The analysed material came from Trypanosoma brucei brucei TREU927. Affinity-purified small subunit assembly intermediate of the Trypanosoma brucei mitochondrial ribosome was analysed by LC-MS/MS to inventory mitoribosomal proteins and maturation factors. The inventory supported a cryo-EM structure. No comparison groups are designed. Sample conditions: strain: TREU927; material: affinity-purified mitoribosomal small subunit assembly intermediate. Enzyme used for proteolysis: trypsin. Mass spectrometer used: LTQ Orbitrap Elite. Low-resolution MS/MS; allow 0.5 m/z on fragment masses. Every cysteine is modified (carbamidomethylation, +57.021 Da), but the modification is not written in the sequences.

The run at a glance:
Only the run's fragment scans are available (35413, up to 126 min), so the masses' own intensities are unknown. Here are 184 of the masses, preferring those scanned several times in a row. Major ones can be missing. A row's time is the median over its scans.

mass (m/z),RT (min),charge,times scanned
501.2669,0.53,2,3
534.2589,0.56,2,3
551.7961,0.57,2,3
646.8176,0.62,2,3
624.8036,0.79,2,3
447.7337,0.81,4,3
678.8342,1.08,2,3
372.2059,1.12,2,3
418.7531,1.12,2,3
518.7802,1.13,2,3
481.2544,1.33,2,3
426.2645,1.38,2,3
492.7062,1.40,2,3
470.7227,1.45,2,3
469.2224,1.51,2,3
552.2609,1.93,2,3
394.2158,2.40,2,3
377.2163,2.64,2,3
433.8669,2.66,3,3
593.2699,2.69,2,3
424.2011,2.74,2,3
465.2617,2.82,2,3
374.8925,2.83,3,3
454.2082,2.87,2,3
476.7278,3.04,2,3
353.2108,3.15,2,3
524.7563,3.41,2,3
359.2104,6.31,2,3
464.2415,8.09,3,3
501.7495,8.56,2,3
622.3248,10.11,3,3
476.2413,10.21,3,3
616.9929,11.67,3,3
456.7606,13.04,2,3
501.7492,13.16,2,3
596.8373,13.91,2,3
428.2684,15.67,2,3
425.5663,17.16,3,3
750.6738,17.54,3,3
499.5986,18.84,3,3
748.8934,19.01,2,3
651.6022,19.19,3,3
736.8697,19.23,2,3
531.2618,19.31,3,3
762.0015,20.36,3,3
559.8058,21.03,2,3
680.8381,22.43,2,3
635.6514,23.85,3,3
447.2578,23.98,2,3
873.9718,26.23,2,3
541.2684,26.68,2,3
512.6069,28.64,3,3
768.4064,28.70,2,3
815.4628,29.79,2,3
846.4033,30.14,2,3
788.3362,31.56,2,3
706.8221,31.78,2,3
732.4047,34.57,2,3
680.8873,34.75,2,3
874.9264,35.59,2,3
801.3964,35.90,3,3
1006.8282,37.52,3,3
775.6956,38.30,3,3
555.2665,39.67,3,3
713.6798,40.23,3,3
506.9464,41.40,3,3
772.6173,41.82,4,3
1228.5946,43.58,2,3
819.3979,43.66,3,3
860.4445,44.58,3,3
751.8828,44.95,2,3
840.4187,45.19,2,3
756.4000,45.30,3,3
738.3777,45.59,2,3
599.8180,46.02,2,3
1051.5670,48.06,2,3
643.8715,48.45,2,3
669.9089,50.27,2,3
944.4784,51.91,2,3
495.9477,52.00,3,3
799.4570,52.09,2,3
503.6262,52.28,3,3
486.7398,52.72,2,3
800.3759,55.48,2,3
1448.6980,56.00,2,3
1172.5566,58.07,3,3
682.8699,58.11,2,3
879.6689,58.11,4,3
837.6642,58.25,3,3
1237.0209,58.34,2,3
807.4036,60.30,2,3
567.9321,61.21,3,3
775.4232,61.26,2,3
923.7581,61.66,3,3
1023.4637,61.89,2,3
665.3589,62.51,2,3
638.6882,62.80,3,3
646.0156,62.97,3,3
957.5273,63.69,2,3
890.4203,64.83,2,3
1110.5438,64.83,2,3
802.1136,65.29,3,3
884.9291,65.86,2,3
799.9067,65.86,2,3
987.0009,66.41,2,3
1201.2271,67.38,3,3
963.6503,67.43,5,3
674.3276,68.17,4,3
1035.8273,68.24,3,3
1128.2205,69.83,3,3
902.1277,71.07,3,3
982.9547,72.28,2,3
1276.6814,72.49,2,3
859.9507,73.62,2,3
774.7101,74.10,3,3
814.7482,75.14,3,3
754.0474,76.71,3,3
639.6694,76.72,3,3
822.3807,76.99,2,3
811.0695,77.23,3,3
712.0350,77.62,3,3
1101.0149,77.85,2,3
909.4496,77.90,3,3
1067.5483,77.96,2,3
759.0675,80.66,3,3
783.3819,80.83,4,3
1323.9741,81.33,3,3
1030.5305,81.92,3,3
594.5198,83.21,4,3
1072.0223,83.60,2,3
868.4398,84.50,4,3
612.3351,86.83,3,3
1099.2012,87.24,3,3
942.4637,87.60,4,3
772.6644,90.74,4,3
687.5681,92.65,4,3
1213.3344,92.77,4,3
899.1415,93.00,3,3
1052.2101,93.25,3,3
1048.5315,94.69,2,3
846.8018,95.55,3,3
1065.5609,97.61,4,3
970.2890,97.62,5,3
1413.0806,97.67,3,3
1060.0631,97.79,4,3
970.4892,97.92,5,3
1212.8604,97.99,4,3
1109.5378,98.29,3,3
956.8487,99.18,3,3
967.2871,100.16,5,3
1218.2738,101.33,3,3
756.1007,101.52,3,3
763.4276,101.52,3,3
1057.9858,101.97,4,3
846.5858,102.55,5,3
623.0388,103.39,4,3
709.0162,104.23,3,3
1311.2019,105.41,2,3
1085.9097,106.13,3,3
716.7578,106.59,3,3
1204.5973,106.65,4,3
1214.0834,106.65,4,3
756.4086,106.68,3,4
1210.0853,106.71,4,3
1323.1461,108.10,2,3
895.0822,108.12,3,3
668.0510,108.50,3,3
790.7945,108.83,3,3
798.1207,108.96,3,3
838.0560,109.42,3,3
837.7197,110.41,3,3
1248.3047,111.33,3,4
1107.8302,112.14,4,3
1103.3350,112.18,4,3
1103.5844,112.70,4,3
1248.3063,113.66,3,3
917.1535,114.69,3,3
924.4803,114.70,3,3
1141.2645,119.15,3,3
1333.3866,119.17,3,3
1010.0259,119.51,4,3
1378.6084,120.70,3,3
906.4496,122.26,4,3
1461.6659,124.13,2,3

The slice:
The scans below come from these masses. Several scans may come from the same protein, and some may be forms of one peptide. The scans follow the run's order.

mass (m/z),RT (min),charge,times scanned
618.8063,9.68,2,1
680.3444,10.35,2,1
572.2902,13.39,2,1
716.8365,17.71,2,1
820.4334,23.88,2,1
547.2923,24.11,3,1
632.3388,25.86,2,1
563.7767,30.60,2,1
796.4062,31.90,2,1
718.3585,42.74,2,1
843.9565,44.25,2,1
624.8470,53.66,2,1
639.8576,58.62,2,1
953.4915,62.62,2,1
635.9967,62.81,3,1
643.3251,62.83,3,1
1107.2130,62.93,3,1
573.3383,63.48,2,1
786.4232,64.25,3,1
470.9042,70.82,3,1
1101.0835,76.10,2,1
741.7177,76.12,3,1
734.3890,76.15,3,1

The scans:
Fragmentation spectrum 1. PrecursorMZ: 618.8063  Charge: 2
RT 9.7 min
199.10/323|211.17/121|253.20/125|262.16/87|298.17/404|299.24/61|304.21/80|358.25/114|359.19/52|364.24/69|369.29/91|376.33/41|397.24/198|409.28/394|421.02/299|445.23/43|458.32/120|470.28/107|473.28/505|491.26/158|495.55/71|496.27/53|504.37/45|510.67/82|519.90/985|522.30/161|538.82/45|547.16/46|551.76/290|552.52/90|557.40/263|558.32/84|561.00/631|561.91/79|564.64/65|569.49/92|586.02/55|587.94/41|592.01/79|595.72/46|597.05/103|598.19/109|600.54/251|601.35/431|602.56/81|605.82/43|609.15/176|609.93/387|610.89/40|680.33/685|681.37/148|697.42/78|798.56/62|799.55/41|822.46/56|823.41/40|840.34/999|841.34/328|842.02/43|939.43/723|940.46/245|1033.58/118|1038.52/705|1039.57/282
Marked peaks: 364.24 y(3) +CGK, 522.30 y(5) +TG, 680.33 y(7) +GT, 840.34 y(8) +C, 939.43 y(9) +V, 470.28 y(9)^2, 1038.52 y(10) +V, 519.90 y(10)^2, 569.49 y(11)^2 +V, 199.10 b(2) +VV, 298.17 b(3) +V, 397.24 b(4) +V, 557.40 b(5) +C, 1033.58 b(10), 504.37 y(5)-H2O, 822.46 y(8)-H2O, 697.42 b(7)-H2O, 798.56 b(8)-H2O, 369.29 a(4), 421.02 y(4) or y(8)^2, 609.93 precursor-H2O^2, 558.32 b(5) 13C, 681.37 y(7) 13C, 799.55 b(8)-H2O 13C, 841.34 y(8) 13C, 940.46 y(9) 13C, 1039.57 y(10) 13C
Likeliest peptide: VVVVCGTTGCGK
Chance of being right: 99%
Competing matches: none

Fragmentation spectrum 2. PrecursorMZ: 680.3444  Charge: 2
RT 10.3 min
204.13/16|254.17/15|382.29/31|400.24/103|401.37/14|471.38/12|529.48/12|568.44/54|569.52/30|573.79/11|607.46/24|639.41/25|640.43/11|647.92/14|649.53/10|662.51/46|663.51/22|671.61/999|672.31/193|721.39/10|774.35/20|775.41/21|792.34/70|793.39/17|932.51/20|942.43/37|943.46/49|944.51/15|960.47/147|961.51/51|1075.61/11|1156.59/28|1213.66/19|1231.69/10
Marked peaks: 204.13 y(2) +GK, 400.24 y(4) +PV, 471.38 y(5) +A, 568.44 y(6) +P, 639.41 y(7) +A, 792.34 b(6), 960.47 b(8) +PA, 1156.59 b(10) +PV, 382.29 y(4)-H2O, 774.35 b(6)-H2O, 775.41 b(6)-NH3, 942.43 b(8)-H2O, 943.46 b(8)-NH3, 671.61 precursor-H2O^2, 672.31 precursor-NH3^2, 401.37 y(4) 13C, 640.43 y(7) 13C, 793.39 b(6) 13C, 944.51 b(8)-NH3 13C, 961.51 b(8) 13C
Likeliest peptide: QRECFAPAPVGK
Chance of being right: 99%
Competing matches: none

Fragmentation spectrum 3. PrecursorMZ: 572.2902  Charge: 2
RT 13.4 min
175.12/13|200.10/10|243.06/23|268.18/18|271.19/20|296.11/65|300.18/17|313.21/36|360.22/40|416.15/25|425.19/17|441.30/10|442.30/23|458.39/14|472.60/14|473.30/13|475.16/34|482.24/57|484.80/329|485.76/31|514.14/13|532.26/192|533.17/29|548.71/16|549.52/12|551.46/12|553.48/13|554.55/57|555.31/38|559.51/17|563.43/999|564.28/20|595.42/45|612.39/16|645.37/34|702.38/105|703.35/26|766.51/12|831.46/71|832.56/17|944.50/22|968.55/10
Marked peaks: 175.12 y(1) +R, 360.22 y(3) +GQ, 475.16 y(4) +D, 532.26 y(5) +G, 645.37 y(6) +L, 702.38 y(7) +G, 831.46 y(8) +E, 416.15 y(8)^2, 944.50 y(9) +I, 313.21 b(3) +QAI, 442.30 b(4) +E, 612.39 b(6) +GL, 296.11 b(3)-NH3, 482.24 b(5)-NH3, 595.42 b(6)-NH3, 563.43 precursor-H2O^2, 533.17 y(5) 13C, 703.35 y(7) 13C, 832.56 y(8) 13C
Likeliest peptide: QAIEGLGDGQR
Chance of being right: 99%
Competing matches: none

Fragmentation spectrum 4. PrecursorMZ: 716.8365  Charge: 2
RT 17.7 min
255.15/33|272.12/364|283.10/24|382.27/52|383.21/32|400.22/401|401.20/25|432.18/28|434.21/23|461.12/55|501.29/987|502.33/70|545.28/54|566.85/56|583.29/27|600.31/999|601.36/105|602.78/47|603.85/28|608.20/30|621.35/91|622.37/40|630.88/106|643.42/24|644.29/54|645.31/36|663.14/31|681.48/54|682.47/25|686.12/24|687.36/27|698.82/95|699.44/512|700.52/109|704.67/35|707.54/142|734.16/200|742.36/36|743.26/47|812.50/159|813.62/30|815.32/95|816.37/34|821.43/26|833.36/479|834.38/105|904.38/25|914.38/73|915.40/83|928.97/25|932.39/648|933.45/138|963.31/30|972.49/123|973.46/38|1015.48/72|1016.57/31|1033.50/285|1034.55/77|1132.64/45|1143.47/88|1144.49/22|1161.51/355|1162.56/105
Marked peaks: 272.12 y(2) +PR, 400.22 y(3) +Q, 501.29 y(4) +T, 600.31 y(5) +V, 699.44 y(6) +V, 812.50 y(7) +I, 972.49 y(8) +C, 1132.64 y(9) +C, 566.85 y(9)^2, 630.88 y(10)^2 +Q, 461.12 b(4), 621.35 b(5) +C, 734.16 b(6) +I, 833.36 b(7) +V, 932.39 b(8) +V, 1033.50 b(9) +T, 1161.51 b(10) +Q, 255.15 y(2)-NH3, 382.27 y(3)-H2O, 583.29 y(5)-NH3, 681.48 y(6)-H2O, 283.10 b(3)-H2O, 815.32 b(7)-H2O, 914.38 b(8)-H2O, 915.40 b(8)-NH3, 1015.48 b(9)-H2O, 1143.47 b(10)-H2O, 904.38 a(8), 401.20 y(3) 13C, 502.33 y(4) 13C, 601.36 y(5) 13C, 622.37 b(5) 13C, 700.52 y(6) 13C, 813.62 y(7) 13C, 834.38 b(7) 13C, 933.45 b(8) 13C, 973.46 y(8) 13C, 1016.57 b(9)-H2O 13C, 1034.55 b(9) 13C, 1162.56 b(10) 13C
Likeliest peptide: GDQCCIVVTQPR
Chance of being right: 99%
Competing matches: none

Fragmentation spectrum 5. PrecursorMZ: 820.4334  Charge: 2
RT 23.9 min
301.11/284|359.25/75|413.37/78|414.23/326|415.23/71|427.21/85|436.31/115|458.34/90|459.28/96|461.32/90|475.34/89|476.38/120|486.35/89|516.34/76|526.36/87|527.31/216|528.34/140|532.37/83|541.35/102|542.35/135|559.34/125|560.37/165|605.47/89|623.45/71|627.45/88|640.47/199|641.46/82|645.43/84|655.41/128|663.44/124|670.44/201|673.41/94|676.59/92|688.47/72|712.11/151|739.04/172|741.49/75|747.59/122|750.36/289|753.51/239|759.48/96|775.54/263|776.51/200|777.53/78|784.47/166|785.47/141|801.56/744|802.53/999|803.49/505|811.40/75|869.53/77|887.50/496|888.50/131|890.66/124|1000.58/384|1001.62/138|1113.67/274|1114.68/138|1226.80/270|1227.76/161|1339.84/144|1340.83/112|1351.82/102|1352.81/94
Marked peaks: 663.44 y(6), 750.36 y(7) +S, 887.50 y(8) +H, 1000.58 y(9) +L, 1113.67 y(10) +L, 1226.80 y(11) +I, 1339.84 y(12) +I, 670.44 y(12)^2, 739.04 y(13)^2 +H, 301.11 b(2) +YH, 414.23 b(3) +I, 527.31 b(4) +I, 640.47 b(5) +L, 753.51 b(6) +L, 890.66 b(7) +H, 1351.82 b(11), 676.59 b(11)^2, 712.11 b(12)^2 +A, 747.59 b(13)^2 +A, 486.35 y(5)-NH3, 869.53 y(8)-H2O, 623.45 b(5)-NH3, 811.40 precursor-H2O^2, 415.23 b(3) 13C, 641.46 b(5) 13C, 888.50 y(8) 13C, 1001.62 y(9) 13C, 1114.68 y(10) 13C, 1227.76 y(11) 13C, 1340.83 y(12) 13C, 1352.81 b(11) 13C
Likeliest peptide: YHIILLHSCVDAAK
Chance of being right: 99%
Competing matches: none

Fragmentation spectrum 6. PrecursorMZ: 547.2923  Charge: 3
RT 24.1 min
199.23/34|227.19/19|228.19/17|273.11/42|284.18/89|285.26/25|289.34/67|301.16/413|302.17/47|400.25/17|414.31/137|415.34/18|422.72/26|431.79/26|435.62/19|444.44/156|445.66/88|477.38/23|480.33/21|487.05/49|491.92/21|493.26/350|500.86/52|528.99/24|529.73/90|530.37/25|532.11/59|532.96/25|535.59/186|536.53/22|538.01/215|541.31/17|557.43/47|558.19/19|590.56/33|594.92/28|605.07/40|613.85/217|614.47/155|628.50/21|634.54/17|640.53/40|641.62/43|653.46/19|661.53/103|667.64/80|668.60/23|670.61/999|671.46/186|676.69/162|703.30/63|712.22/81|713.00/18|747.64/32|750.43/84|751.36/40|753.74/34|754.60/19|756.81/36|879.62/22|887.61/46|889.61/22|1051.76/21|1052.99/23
The same neutral mass as scan 5, in a different charge state and at about the same time. The peaks in common include scan 5's b(5), b(6), b(11)^2, b(12)^2, b(13)^2, y(7), y(8) and y(12)^2.
Marked peaks: 289.34 y(3) +AAK, 750.43 y(7), 887.61 y(8) +H, 444.44 y(8)^2, 500.86 y(9)^2 +L, 557.43 y(10)^2 +L, 613.85 y(11)^2 +I, 670.61 y(12)^2 +I, 493.26 y(13)^3 +H, 301.16 b(2) +YH, 414.31 b(3) +I, 640.53 b(5) +IL, 753.74 b(6) +L, 676.69 b(11)^2, 712.22 b(12)^2 +A, 747.64 b(13)^2 +A, 661.53 y(12)-H2O^2, 667.64 b(11)-H2O^2, 273.11 a(2), 415.34 b(3) 13C, 751.36 y(7) 13C, 754.60 b(6) 13C
Likeliest peptide: YHIILLHSCVDAAK
Chance of being right: 99%
Competing matches: none

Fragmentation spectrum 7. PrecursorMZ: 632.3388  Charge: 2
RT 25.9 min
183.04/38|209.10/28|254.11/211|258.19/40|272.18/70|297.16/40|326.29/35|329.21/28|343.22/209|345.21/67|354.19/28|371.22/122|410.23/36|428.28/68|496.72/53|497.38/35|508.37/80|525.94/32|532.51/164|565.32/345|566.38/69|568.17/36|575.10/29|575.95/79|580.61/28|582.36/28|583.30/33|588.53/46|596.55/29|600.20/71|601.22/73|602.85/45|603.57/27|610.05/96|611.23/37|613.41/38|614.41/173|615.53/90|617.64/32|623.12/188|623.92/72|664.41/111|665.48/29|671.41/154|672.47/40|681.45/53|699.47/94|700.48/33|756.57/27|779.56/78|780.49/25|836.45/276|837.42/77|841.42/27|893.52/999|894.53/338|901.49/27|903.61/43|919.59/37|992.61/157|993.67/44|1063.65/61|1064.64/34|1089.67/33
Marked peaks: 345.21 y(3) +AVR, 508.37 y(4) +Y, 565.32 y(5) +G, 664.41 y(6) +V, 779.56 y(7) +D, 836.45 y(8) +G, 893.52 y(9) +G, 992.61 y(10) +V, 1063.65 y(11) +A, 532.51 y(11)^2, 575.95 y(12)^2 +S, 272.18 b(3) +LSA, 371.22 b(4) +V, 428.28 b(5) +G, 699.47 b(8) +GDV, 919.59 b(10) +GY, 1089.67 b(12) +AV, 254.11 b(3)-H2O, 410.23 b(5)-H2O, 582.36 b(7)-H2O, 681.45 b(8)-H2O, 901.49 b(10)-H2O, 343.22 a(4), 671.41 a(8), 623.12 precursor-H2O^2, 566.38 y(5) 13C, 665.48 y(6) 13C, 700.48 b(8) 13C, 780.49 y(7) 13C, 837.42 y(8) 13C, 894.53 y(9) 13C, 993.67 y(10) 13C, 1064.64 y(11) 13C
Likeliest peptide: LSAVGGDVGYAVR
Chance of being right: 99%
Competing matches: none

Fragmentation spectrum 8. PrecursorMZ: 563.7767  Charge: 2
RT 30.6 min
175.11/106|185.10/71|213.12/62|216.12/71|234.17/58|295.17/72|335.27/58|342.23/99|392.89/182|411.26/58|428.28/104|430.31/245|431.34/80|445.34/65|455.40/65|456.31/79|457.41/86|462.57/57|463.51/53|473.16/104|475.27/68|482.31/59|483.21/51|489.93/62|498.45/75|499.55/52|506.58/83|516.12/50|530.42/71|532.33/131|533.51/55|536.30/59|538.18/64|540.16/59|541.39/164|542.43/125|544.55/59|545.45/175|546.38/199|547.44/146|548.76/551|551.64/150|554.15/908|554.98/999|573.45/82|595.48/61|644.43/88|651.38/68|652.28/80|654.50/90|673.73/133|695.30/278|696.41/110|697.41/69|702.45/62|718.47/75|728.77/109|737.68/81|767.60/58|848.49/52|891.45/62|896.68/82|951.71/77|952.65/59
Relative to scan 3, the neutral mass is about 17.03 Da lighter. Shared peaks include scan 3's y(1), y(4), y(5) and y(7). Moved by the same mass: scan 3's b(6) to 595.48.
Marked peaks: 175.11 y(1) +R, 475.27 y(4) +DGQ, 532.33 y(5) +G, 702.45 y(7) +GL, 482.31 b(5), 595.48 b(6) +L, 652.28 b(7) +G, 342.23 y(3)-H2O, 554.98 precursor-H2O^2, 533.51 y(5) 13C
Likeliest peptide: (pyro)-QAIEGLGDGQR
Chance of being right: 95%
Competing matches: none

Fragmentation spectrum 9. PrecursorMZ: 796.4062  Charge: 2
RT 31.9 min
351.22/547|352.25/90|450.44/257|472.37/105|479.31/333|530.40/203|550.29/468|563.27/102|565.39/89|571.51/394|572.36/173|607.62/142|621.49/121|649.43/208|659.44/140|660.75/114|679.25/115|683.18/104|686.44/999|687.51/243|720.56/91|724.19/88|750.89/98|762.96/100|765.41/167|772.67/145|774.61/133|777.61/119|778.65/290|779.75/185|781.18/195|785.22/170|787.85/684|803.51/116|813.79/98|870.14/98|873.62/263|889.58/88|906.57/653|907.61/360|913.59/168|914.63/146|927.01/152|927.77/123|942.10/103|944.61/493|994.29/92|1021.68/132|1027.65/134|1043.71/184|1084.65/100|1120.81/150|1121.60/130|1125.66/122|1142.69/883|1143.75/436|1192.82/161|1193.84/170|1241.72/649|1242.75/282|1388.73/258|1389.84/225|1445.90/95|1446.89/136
Marked peaks: 351.22 y(3) +FGK, 450.44 y(4) +V, 565.39 y(5) +D, 906.57 y(8) +LNN, 1021.68 y(9) +D, 472.37 b(4), 571.51 b(5) +V, 686.44 b(6) +D, 913.59 b(8) +LN, 1027.65 b(9) +N, 1142.69 b(10) +D, 1241.72 b(11) +V, 1388.73 b(12) +F, 1445.90 b(13) +G, 889.58 y(8)-NH3, 1125.66 b(10)-NH3, 787.85 precursor-H2O^2, 352.25 y(3) 13C, 572.36 b(5) 13C, 687.51 b(6) 13C, 907.61 y(8) 13C, 1143.75 b(10) 13C, 1242.75 b(11) 13C, 1389.84 b(12) 13C
Likeliest peptide: RSVEVDLNNDVFGK
Chance of being right: 99%
Competing matches: none

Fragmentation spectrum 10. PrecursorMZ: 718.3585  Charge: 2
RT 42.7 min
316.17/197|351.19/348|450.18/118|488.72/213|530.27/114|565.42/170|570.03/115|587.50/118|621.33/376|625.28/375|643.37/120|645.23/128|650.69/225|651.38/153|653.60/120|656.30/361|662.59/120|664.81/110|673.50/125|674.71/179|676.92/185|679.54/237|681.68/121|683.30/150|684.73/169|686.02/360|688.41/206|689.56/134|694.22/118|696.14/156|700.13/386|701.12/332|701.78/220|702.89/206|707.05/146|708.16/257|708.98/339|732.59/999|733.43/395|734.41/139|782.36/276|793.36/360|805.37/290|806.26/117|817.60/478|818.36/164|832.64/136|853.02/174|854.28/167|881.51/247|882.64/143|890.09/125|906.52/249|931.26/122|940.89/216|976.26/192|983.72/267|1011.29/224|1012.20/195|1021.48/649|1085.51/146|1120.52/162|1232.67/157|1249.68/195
Relative to scan 9, this peptide measures about 156.10 Da lighter. Recurring here: scan 9's y(3), y(4), y(5), y(8) and y(9). Shifted by that mass: that scan's b(4) to 316.17 (b(3) here), b(6) to 530.27 (b(5) here), b(11) to 1085.51 (b(10) here).
Marked peaks: 351.19 y(3) +FGK, 450.18 y(4) +V, 565.42 y(5) +D, 793.36 y(7) +NN, 906.52 y(8) +L, 1021.48 y(9) +D, 1120.52 y(10) +V, 1249.68 y(11) +E, 316.17 b(3) +SVE, 530.27 b(5) +VD, 643.37 b(6) +L, 1085.51 b(10), 625.28 y(11)^2 or b(6)-H2O, 708.98 precursor-H2O^2
Likeliest peptide: SVEVDLNNDVFGK
Chance of being right: 99%
Competing matches: none

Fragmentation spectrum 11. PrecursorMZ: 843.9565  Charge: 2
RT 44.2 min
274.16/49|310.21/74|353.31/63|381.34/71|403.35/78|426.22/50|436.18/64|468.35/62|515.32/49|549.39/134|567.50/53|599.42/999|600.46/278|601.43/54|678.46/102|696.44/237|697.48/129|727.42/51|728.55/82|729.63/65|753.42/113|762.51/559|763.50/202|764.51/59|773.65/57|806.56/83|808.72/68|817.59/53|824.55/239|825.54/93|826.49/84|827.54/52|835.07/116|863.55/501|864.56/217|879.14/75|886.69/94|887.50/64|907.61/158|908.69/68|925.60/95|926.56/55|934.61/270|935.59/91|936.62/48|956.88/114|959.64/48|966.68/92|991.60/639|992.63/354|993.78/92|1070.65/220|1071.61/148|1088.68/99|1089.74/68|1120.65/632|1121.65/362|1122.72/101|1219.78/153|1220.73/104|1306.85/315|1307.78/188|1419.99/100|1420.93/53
Marked peaks: 274.16 y(2) +VR, 403.35 y(3) +E, 599.42 y(5) +PV, 762.51 y(6) +Y, 863.55 y(7) +T, 934.61 y(8) +A, 991.60 y(9) +G, 1120.65 y(10) +E, 1219.78 y(11) +V, 1306.85 y(12) +S, 1419.99 y(13) +I, 808.72 y(15)^2 +PV, 381.34 b(4), 468.35 b(5) +S, 567.50 b(6) +V, 696.44 b(7) +E, 753.42 b(8) +G, 824.55 b(9) +A, 925.60 b(10) +T, 1088.68 b(11) +Y, 549.39 b(6)-H2O, 678.46 b(7)-H2O, 806.56 b(9)-H2O, 907.61 b(10)-H2O, 1070.65 b(11)-H2O, 353.31 a(4), 835.07 precursor-H2O^2, 600.46 y(5) 13C, 697.48 b(7) 13C, 763.50 y(6) 13C, 825.54 b(9) 13C, 864.56 y(7) 13C, 908.69 b(10)-H2O 13C, 926.56 b(10) 13C, 935.59 y(8) 13C, 992.63 y(9) 13C, 1071.61 b(11)-H2O 13C, 1089.74 b(11) 13C, 1121.65 y(10) 13C, 1220.73 y(11) 13C, 1307.78 y(12) 13C, 1420.93 y(13) 13C
Likeliest peptide: APVISVEGATYPVEVR
Chance of being right: 99%
Competing matches: none

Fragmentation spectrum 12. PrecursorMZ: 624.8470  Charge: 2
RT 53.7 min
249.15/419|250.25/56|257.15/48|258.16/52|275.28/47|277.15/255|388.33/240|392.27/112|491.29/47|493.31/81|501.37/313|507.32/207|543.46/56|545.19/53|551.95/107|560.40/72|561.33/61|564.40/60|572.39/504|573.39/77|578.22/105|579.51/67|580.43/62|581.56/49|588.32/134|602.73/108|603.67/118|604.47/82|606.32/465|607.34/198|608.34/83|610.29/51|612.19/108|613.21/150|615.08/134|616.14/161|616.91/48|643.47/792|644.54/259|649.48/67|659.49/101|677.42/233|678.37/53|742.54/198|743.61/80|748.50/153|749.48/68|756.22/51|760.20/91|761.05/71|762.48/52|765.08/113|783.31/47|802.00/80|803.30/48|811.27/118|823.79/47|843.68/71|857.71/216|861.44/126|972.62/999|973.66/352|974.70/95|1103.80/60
Marked peaks: 275.28 y(2) +QK, 388.33 y(3) +L, 501.37 y(4) +L, 572.39 y(5) +A, 643.47 y(6) +A, 742.54 y(7) +V, 857.71 y(8) +D, 972.62 y(9) +D, 543.46 y(10)^2 +L, 277.15 b(2) +YL, 392.27 b(3) +D, 507.32 b(4) +D, 606.32 b(5) +V, 677.42 b(6) +A, 748.50 b(7) +A, 861.44 b(8) +L, 257.15 y(2)-H2O, 258.16 y(2)-NH3, 588.32 b(5)-H2O, 249.15 a(2), 649.48 a(6), 616.14 precursor-H2O^2, 573.39 y(5) 13C, 607.34 b(5) 13C, 644.54 y(6) 13C, 678.37 b(6) 13C, 743.61 y(7) 13C, 749.48 b(7) 13C, 973.66 y(9) 13C
Likeliest peptide: YLDDVAALLQK
Chance of being right: 99%
Competing matches: none

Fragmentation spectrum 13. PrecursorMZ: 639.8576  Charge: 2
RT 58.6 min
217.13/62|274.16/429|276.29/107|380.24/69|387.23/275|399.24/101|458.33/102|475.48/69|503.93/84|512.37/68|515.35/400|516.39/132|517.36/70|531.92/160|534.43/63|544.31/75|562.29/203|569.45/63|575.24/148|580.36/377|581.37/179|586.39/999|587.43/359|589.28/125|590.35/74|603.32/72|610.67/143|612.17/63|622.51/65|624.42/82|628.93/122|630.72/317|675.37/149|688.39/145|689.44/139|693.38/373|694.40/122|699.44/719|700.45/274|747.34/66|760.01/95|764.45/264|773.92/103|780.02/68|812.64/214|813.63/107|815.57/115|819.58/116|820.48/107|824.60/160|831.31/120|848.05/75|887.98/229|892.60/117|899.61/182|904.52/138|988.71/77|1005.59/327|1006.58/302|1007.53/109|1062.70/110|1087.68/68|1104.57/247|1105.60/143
Marked peaks: 274.16 y(2) +VR, 387.23 y(3) +L, 515.35 y(4) +Q, 586.39 y(5) +A, 699.44 y(6) +I, 812.64 y(7) +L, 899.61 y(8) +S, 1062.70 y(9) +Y, 531.92 y(9)^2, 589.28 y(10)^2 +D, 217.13 b(2) +TD, 380.24 b(3) +Y, 580.36 b(5) +SL, 693.38 b(6) +I, 764.45 b(7) +A, 892.60 b(8) +Q, 1005.59 b(9) +L, 1104.57 b(10) +V, 569.45 y(5)-NH3, 562.29 b(5)-H2O, 675.37 b(6)-H2O, 747.34 b(7)-NH3, 1087.68 b(10)-NH3, 630.72 precursor-H2O^2, 516.39 y(4) 13C, 581.37 b(5) 13C, 587.43 y(5) 13C, 694.40 b(6) 13C, 700.45 y(6) 13C, 813.63 y(7) 13C, 1105.60 b(10) 13C
Likeliest peptide: TDYSLIAQLVR
Chance of being right: 99%
Competing matches: none

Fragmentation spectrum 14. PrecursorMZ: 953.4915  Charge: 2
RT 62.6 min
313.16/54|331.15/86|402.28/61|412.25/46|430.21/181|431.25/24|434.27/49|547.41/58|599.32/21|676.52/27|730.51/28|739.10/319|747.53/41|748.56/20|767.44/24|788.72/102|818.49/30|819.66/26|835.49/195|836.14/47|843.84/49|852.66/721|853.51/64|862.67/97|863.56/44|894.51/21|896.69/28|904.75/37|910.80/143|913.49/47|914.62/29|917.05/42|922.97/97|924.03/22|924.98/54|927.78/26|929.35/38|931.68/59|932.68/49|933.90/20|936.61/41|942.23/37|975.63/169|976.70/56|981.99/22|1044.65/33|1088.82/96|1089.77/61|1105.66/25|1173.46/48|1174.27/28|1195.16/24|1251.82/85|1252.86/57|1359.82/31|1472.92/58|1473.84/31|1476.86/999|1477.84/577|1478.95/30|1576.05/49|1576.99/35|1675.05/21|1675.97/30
Marked peaks: 434.27 y(4), 547.41 y(5) +I, 676.52 y(6) +E, 747.53 y(7) +A, 862.67 y(8) +D, 975.63 y(9) +L, 1088.82 y(10) +I, 1251.82 y(11) +Y, 1476.86 y(13) +PQ, 739.10 y(13)^2, 788.72 y(14)^2 +V, 852.66 y(15)^2 +Q, 331.15 b(3) +TTQ, 430.21 b(4) +V, 818.49 b(7) +PQY, 931.68 b(8) +I, 1044.65 b(9) +L, 1359.82 b(12) +DAE, 1472.92 b(13) +I, 1675.05 b(15) +MA, 313.16 b(3)-H2O, 412.25 b(4)-H2O, 913.49 b(8)-H2O, 402.28 a(4), 431.25 b(4) 13C, 748.56 y(7) 13C, 863.56 y(8) 13C, 976.70 y(9) 13C, 1089.77 y(10) 13C, 1252.86 y(11) 13C, 1473.84 b(13) 13C, 1477.84 y(13) 13C
Likeliest peptide: TTQVPQYILDAEIMAGR
Chance of being right: 99%
Competing matches: none

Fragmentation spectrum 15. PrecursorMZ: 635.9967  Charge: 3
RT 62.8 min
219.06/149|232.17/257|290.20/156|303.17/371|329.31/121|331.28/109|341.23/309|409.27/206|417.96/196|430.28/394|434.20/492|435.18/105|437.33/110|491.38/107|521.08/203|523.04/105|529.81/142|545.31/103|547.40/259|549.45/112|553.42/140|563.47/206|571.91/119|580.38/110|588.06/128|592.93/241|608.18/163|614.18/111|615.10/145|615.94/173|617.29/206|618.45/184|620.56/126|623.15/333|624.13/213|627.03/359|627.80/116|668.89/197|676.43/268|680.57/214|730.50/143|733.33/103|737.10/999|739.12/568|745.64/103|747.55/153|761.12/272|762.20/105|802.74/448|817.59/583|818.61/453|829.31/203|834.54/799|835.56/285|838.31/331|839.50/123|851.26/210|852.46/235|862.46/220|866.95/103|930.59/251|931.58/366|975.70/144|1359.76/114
Same neutral mass as scan 14, at another charge and at about the same time. Shared peaks include scan 14's b(12), y(4), y(5), y(6), y(7), y(8), y(13)^2 and y(15)^2.
Marked peaks: 232.17 y(2) +GR, 303.17 y(3) +A, 434.20 y(4) +M, 547.40 y(5) +I, 676.43 y(6) +E, 747.55 y(7) +A, 862.46 y(8) +D, 739.12 y(13)^2, 852.46 y(15)^2 +QV, 331.28 b(3) +TTQ, 430.28 b(4) +V, 931.58 b(8), 523.04 b(9)^2 +L, 580.38 b(10)^2 +D, 615.94 b(11)^2 +A, 1359.76 b(12) +E, 680.57 b(12)^2, 737.10 b(13)^2 +I, 802.74 b(14)^2 +M, 838.31 b(15)^2 +A, 435.18 y(4) 13C
Likeliest peptide: TTQVPQYILDAEIMAGR
Chance of being right: 99%
Competing matches: none

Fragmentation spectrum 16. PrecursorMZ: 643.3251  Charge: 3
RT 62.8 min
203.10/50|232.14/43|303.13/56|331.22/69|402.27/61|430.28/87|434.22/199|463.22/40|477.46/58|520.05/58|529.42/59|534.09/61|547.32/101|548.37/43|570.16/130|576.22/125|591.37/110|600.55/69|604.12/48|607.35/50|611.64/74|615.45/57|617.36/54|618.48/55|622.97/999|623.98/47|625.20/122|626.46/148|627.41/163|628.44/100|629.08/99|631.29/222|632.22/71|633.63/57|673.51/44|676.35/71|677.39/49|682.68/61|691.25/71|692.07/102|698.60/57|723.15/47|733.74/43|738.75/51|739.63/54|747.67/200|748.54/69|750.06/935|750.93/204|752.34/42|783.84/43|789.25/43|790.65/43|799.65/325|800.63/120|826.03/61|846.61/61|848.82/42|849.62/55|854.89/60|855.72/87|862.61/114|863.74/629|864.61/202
Marked peaks: none made
Likeliest peptide: not identified

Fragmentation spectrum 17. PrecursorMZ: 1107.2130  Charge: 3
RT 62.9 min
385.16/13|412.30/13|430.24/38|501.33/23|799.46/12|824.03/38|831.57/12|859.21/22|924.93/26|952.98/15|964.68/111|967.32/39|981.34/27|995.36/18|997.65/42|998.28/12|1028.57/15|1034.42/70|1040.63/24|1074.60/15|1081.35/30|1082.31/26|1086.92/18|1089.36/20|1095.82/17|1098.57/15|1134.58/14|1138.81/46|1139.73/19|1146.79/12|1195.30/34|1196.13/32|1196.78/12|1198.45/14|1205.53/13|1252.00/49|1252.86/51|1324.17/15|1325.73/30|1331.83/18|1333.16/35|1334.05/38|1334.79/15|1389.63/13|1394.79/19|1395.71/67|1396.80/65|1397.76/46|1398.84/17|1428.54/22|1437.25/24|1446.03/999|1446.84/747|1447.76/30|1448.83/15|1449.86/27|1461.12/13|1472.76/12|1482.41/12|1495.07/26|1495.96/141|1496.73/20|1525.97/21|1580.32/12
Marked peaks: 501.33 y(4), 859.21 y(15)^2, 981.34 y(17)^2 +IM, 1081.35 y(19)^2 +AE, 1138.81 y(20)^2 +D, 1195.30 y(21)^2 +L, 1252.00 y(22)^2 +I, 1333.16 y(23)^2 +Y, 1446.03 y(25)^2 +PQ, 430.24 b(4)
Likeliest peptide: TTQVPQYILDAEIMAGRGDQCCIVVTQPR
Chance of being right: 90%
Competing matches: none

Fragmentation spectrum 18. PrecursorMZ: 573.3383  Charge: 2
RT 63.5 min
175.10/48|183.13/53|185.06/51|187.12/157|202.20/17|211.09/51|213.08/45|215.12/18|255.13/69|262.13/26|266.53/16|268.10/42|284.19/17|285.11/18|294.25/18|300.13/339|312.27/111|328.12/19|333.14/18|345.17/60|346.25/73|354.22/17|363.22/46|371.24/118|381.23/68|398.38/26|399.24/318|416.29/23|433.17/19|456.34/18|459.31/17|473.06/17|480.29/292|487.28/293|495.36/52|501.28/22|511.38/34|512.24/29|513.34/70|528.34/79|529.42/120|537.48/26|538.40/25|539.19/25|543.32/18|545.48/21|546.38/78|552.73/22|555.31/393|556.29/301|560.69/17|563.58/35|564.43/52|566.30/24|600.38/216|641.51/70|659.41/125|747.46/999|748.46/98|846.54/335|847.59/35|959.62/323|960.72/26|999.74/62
Marked peaks: 487.28 y(4), 600.38 y(5) +L, 747.46 y(6) +F, 846.54 y(7) +V, 959.62 y(8) +L, 480.29 y(8)^2, 187.12 b(2) +SV, 300.13 b(3) +L, 399.24 b(4) +V, 546.38 b(5) +F, 659.41 b(6) +L, 999.74 b(9) +PGW, 381.23 b(4)-H2O, 528.34 b(5)-H2O, 641.51 b(6)-H2O, 371.24 a(4), 564.43 precursor-H2O^2, 748.46 y(6) 13C, 847.59 y(7) 13C, 960.72 y(8) 13C
Likeliest peptide: SVLVFLPGWK
Chance of being right: 99%
Competing matches: none

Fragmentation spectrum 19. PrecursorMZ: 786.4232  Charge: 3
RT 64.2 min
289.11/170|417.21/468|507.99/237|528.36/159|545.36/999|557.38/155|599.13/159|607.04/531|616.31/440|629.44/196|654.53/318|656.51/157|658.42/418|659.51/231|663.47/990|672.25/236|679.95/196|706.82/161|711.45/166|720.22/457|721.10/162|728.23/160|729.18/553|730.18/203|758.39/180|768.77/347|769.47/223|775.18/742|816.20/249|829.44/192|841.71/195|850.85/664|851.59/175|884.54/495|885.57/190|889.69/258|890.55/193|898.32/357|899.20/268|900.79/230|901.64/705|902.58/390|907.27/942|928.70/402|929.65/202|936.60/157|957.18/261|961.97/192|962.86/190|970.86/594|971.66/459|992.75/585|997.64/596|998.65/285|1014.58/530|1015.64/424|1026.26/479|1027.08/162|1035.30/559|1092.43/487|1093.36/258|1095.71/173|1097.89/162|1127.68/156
Marked peaks: 289.11 y(2) +NR, 417.21 y(3) +Q, 545.36 y(4) +Q, 658.42 y(5) +L, 901.64 y(7) +NE, 1014.58 y(8) +L, 507.99 y(8)^2, 1127.68 y(9) +I, 758.39 b(7), 829.44 b(8) +A, 928.70 b(9) +V, 616.31 b(12)^2 +SQS, 729.18 b(14)^2 +IL, 850.85 b(16)^2 +NE, 907.27 b(17)^2 +L, 1035.30 b(19)^2 +QQ, 1092.43 b(20)^2 +N, 528.36 y(4)-NH3, 769.47 y(6)-H2O, 841.71 b(16)-H2O^2, 672.25 y(11)^2 or b(13)^2, 659.51 y(5) 13C, 902.58 y(7) 13C, 929.65 b(9) 13C
Likeliest peptide: RSSLSINAVSQSILNELQQNR
Chance of being right: 99%
Competing matches: none

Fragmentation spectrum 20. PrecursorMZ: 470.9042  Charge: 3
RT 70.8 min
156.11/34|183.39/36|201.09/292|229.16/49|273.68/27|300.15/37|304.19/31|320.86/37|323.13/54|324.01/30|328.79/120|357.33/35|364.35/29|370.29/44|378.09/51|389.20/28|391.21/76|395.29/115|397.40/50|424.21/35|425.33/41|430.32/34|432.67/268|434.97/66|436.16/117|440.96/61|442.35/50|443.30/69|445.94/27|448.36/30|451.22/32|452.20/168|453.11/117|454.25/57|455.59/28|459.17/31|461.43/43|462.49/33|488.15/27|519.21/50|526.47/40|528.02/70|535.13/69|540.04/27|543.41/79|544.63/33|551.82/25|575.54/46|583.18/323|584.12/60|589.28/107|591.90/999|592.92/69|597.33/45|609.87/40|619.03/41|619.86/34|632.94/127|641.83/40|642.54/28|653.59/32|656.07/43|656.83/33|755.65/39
Marked peaks: 430.32 y(4), 543.41 y(5) +L, 328.79 y(6)^2 +L, 755.65 y(7) +V, 591.90 y(10)^2 +NCD(ca), 656.07 b(5), 583.18 b(10)^2, 632.94 b(11)^2 +V, 201.09 a(2)
Likeliest peptide: DINCDVLLALVK + a calcium ion in place of two protons (+37.947 Da) (site open)
Chance of being right: 90%
Competing matches: none

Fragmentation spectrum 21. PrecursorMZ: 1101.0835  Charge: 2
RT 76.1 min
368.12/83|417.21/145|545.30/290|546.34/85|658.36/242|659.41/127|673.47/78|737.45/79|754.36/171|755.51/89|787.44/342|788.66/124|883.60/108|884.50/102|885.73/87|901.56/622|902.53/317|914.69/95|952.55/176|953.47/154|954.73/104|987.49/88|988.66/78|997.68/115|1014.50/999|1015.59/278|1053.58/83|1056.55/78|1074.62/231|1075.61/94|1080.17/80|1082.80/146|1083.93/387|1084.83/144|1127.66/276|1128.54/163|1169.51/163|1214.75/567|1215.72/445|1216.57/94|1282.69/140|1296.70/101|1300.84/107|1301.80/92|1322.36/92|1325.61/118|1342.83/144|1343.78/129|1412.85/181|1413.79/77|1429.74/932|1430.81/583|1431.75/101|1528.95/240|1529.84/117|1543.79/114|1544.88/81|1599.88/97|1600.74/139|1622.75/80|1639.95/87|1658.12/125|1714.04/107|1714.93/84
Compared with scan 19, the neutral mass is about 156.10 Da lighter. Shared peaks include that scan's y(3), y(4), y(5), y(7), y(8) and y(9). Moved by the same mass: scan 19's b(8) to 673.47 (b(7) here).
Marked peaks: 417.21 y(3) +QNR, 545.30 y(4) +Q, 658.36 y(5) +L, 787.44 y(6) +E, 901.56 y(7) +N, 1014.50 y(8) +L, 1127.66 y(9) +I, 1214.75 y(10) +S, 1342.83 y(11) +Q, 1429.74 y(12) +S, 1528.95 y(13) +V, 1599.88 y(14) +A, 1714.04 y(15) +N, 673.47 b(7), 987.49 b(10) +VSQ, 1074.62 b(11) +S, 1300.84 b(13) +IL, 1543.79 b(15) +NE, 754.36 b(8)-H2O, 1056.55 b(11)-H2O, 1282.69 b(13)-H2O, 1639.95 b(16)-NH3, 546.34 y(4) 13C, 659.41 y(5) 13C, 902.53 y(7) 13C, 1015.59 y(8) 13C, 1075.61 b(11) 13C, 1128.54 y(9) 13C, 1215.72 y(10) 13C, 1301.80 b(13) 13C, 1343.78 y(11) 13C, 1430.81 y(12) 13C, 1529.84 y(13) 13C, 1544.88 b(15) 13C, 1714.93 y(15) 13C
Likeliest peptide: SSLSINAVSQSILNELQQNR
Chance of being right: 99%
Competing matches: none

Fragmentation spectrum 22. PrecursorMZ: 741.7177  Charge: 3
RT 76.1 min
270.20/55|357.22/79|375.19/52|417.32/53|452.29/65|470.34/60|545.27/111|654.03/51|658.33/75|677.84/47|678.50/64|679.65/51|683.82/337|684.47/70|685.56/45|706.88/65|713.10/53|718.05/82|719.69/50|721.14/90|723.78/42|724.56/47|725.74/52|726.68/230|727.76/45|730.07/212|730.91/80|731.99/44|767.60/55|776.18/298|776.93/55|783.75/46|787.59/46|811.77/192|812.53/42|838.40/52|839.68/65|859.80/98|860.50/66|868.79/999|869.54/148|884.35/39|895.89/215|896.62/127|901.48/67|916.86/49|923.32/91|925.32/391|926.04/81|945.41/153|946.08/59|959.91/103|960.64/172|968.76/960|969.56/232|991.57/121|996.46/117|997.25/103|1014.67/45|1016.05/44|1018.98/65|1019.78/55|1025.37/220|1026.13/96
Marked peaks: none made
Likeliest peptide: no confident match

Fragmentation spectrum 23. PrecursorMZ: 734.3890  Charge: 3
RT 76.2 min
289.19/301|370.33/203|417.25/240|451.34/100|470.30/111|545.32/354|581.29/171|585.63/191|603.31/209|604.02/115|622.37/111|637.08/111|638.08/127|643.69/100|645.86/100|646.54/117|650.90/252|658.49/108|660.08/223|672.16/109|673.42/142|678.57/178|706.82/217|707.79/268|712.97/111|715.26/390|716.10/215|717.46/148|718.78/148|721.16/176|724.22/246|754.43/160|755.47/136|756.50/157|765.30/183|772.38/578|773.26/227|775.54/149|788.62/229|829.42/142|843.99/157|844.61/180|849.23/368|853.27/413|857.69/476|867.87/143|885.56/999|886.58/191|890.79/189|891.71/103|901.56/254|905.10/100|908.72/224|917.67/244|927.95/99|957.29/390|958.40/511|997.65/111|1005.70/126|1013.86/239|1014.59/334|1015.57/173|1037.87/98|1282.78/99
Same neutral mass as scan 21, in a different charge state and at about the same time. Shared peaks include scan 21's b(7), y(3), y(4), y(5), y(7) and y(8).
Marked peaks: 289.19 y(2) +NR, 417.25 y(3) +Q, 545.32 y(4) +Q, 658.49 y(5) +L, 901.56 y(7) +NE, 451.34 y(7)^2, 1014.59 y(8) +L, 672.16 y(11)^2 +QSI, 715.26 y(12)^2 +S, 857.69 y(15)^2 +NAV, 673.42 b(7), 650.90 b(13)^2, 829.42 b(16)^2 +NEL, 470.30 b(5)-H2O, 754.43 b(8)-H2O, 1282.78 b(13)-H2O, 772.38 b(15)^2 or b(8), 957.29 b(18)^2 or y(17)^2, 1015.57 y(8) 13C
Likeliest peptide: SSLSINAVSQSILNELQQNR
Chance of being right: 99%
Competing matches: none

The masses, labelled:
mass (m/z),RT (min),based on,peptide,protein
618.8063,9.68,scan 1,VVVVCGTTGCGK,Tb04.2H8.840
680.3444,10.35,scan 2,QRECFAPAPVGK,Tb04.2H8.840
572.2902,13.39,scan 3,QAIEGLGDGQR,Tb04.2H8.840
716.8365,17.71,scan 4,GDQCCIVVTQPR,Tb04.2H8.840
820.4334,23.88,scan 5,YHIILLHSCVDAAK,Tb04.2H8.840
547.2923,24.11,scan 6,YHIILLHSCVDAAK,Tb04.2H8.840
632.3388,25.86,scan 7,LSAVGGDVGYAVR,Tb04.2H8.840
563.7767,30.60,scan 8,(pyro)-QAIEGLGDGQR,Tb04.2H8.840
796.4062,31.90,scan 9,RSVEVDLNNDVFGK,Tb04.2H8.840
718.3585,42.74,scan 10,SVEVDLNNDVFGK,Tb04.2H8.840
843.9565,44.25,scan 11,APVISVEGATYPVEVR,Tb04.2H8.840
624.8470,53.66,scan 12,YLDDVAALLQK,Tb04.2H8.840
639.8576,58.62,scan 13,TDYSLIAQLVR,Tb04.2H8.840
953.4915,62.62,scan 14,TTQVPQYILDAEIMAGR,Tb04.2H8.840
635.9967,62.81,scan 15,TTQVPQYILDAEIMAGR,Tb04.2H8.840
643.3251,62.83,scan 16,unassigned,-
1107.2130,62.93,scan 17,TTQVPQYILDAEIMAGRGDQCCIVVTQPR,Tb04.2H8.840
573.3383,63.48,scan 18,SVLVFLPGWK,Tb04.2H8.840
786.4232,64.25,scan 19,RSSLSINAVSQSILNELQQNR,Tb04.2H8.840
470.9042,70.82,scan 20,"DINCDVLLALVK plus a calcium ion in place of two protons (+37.947 Da), site not determined",Tb04.2H8.840
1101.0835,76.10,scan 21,SSLSINAVSQSILNELQQNR,Tb04.2H8.840
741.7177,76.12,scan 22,unassigned,-
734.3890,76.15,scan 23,SSLSINAVSQSILNELQQNR,Tb04.2H8.840

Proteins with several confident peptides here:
- Scans 1, 2, 3, 4, 5, 6, 7, 8, 9, 10, 11, 12, 13, 14, 15, 17, 18, 19, 20, 21 and 23: 17 peptides of RNA helicase (Tb04.2H8.840, Q583X9). These scans cover residues 547-608, 624-636, 678-689, 721-747, 800-834 and 841-877 of its 1440 residues.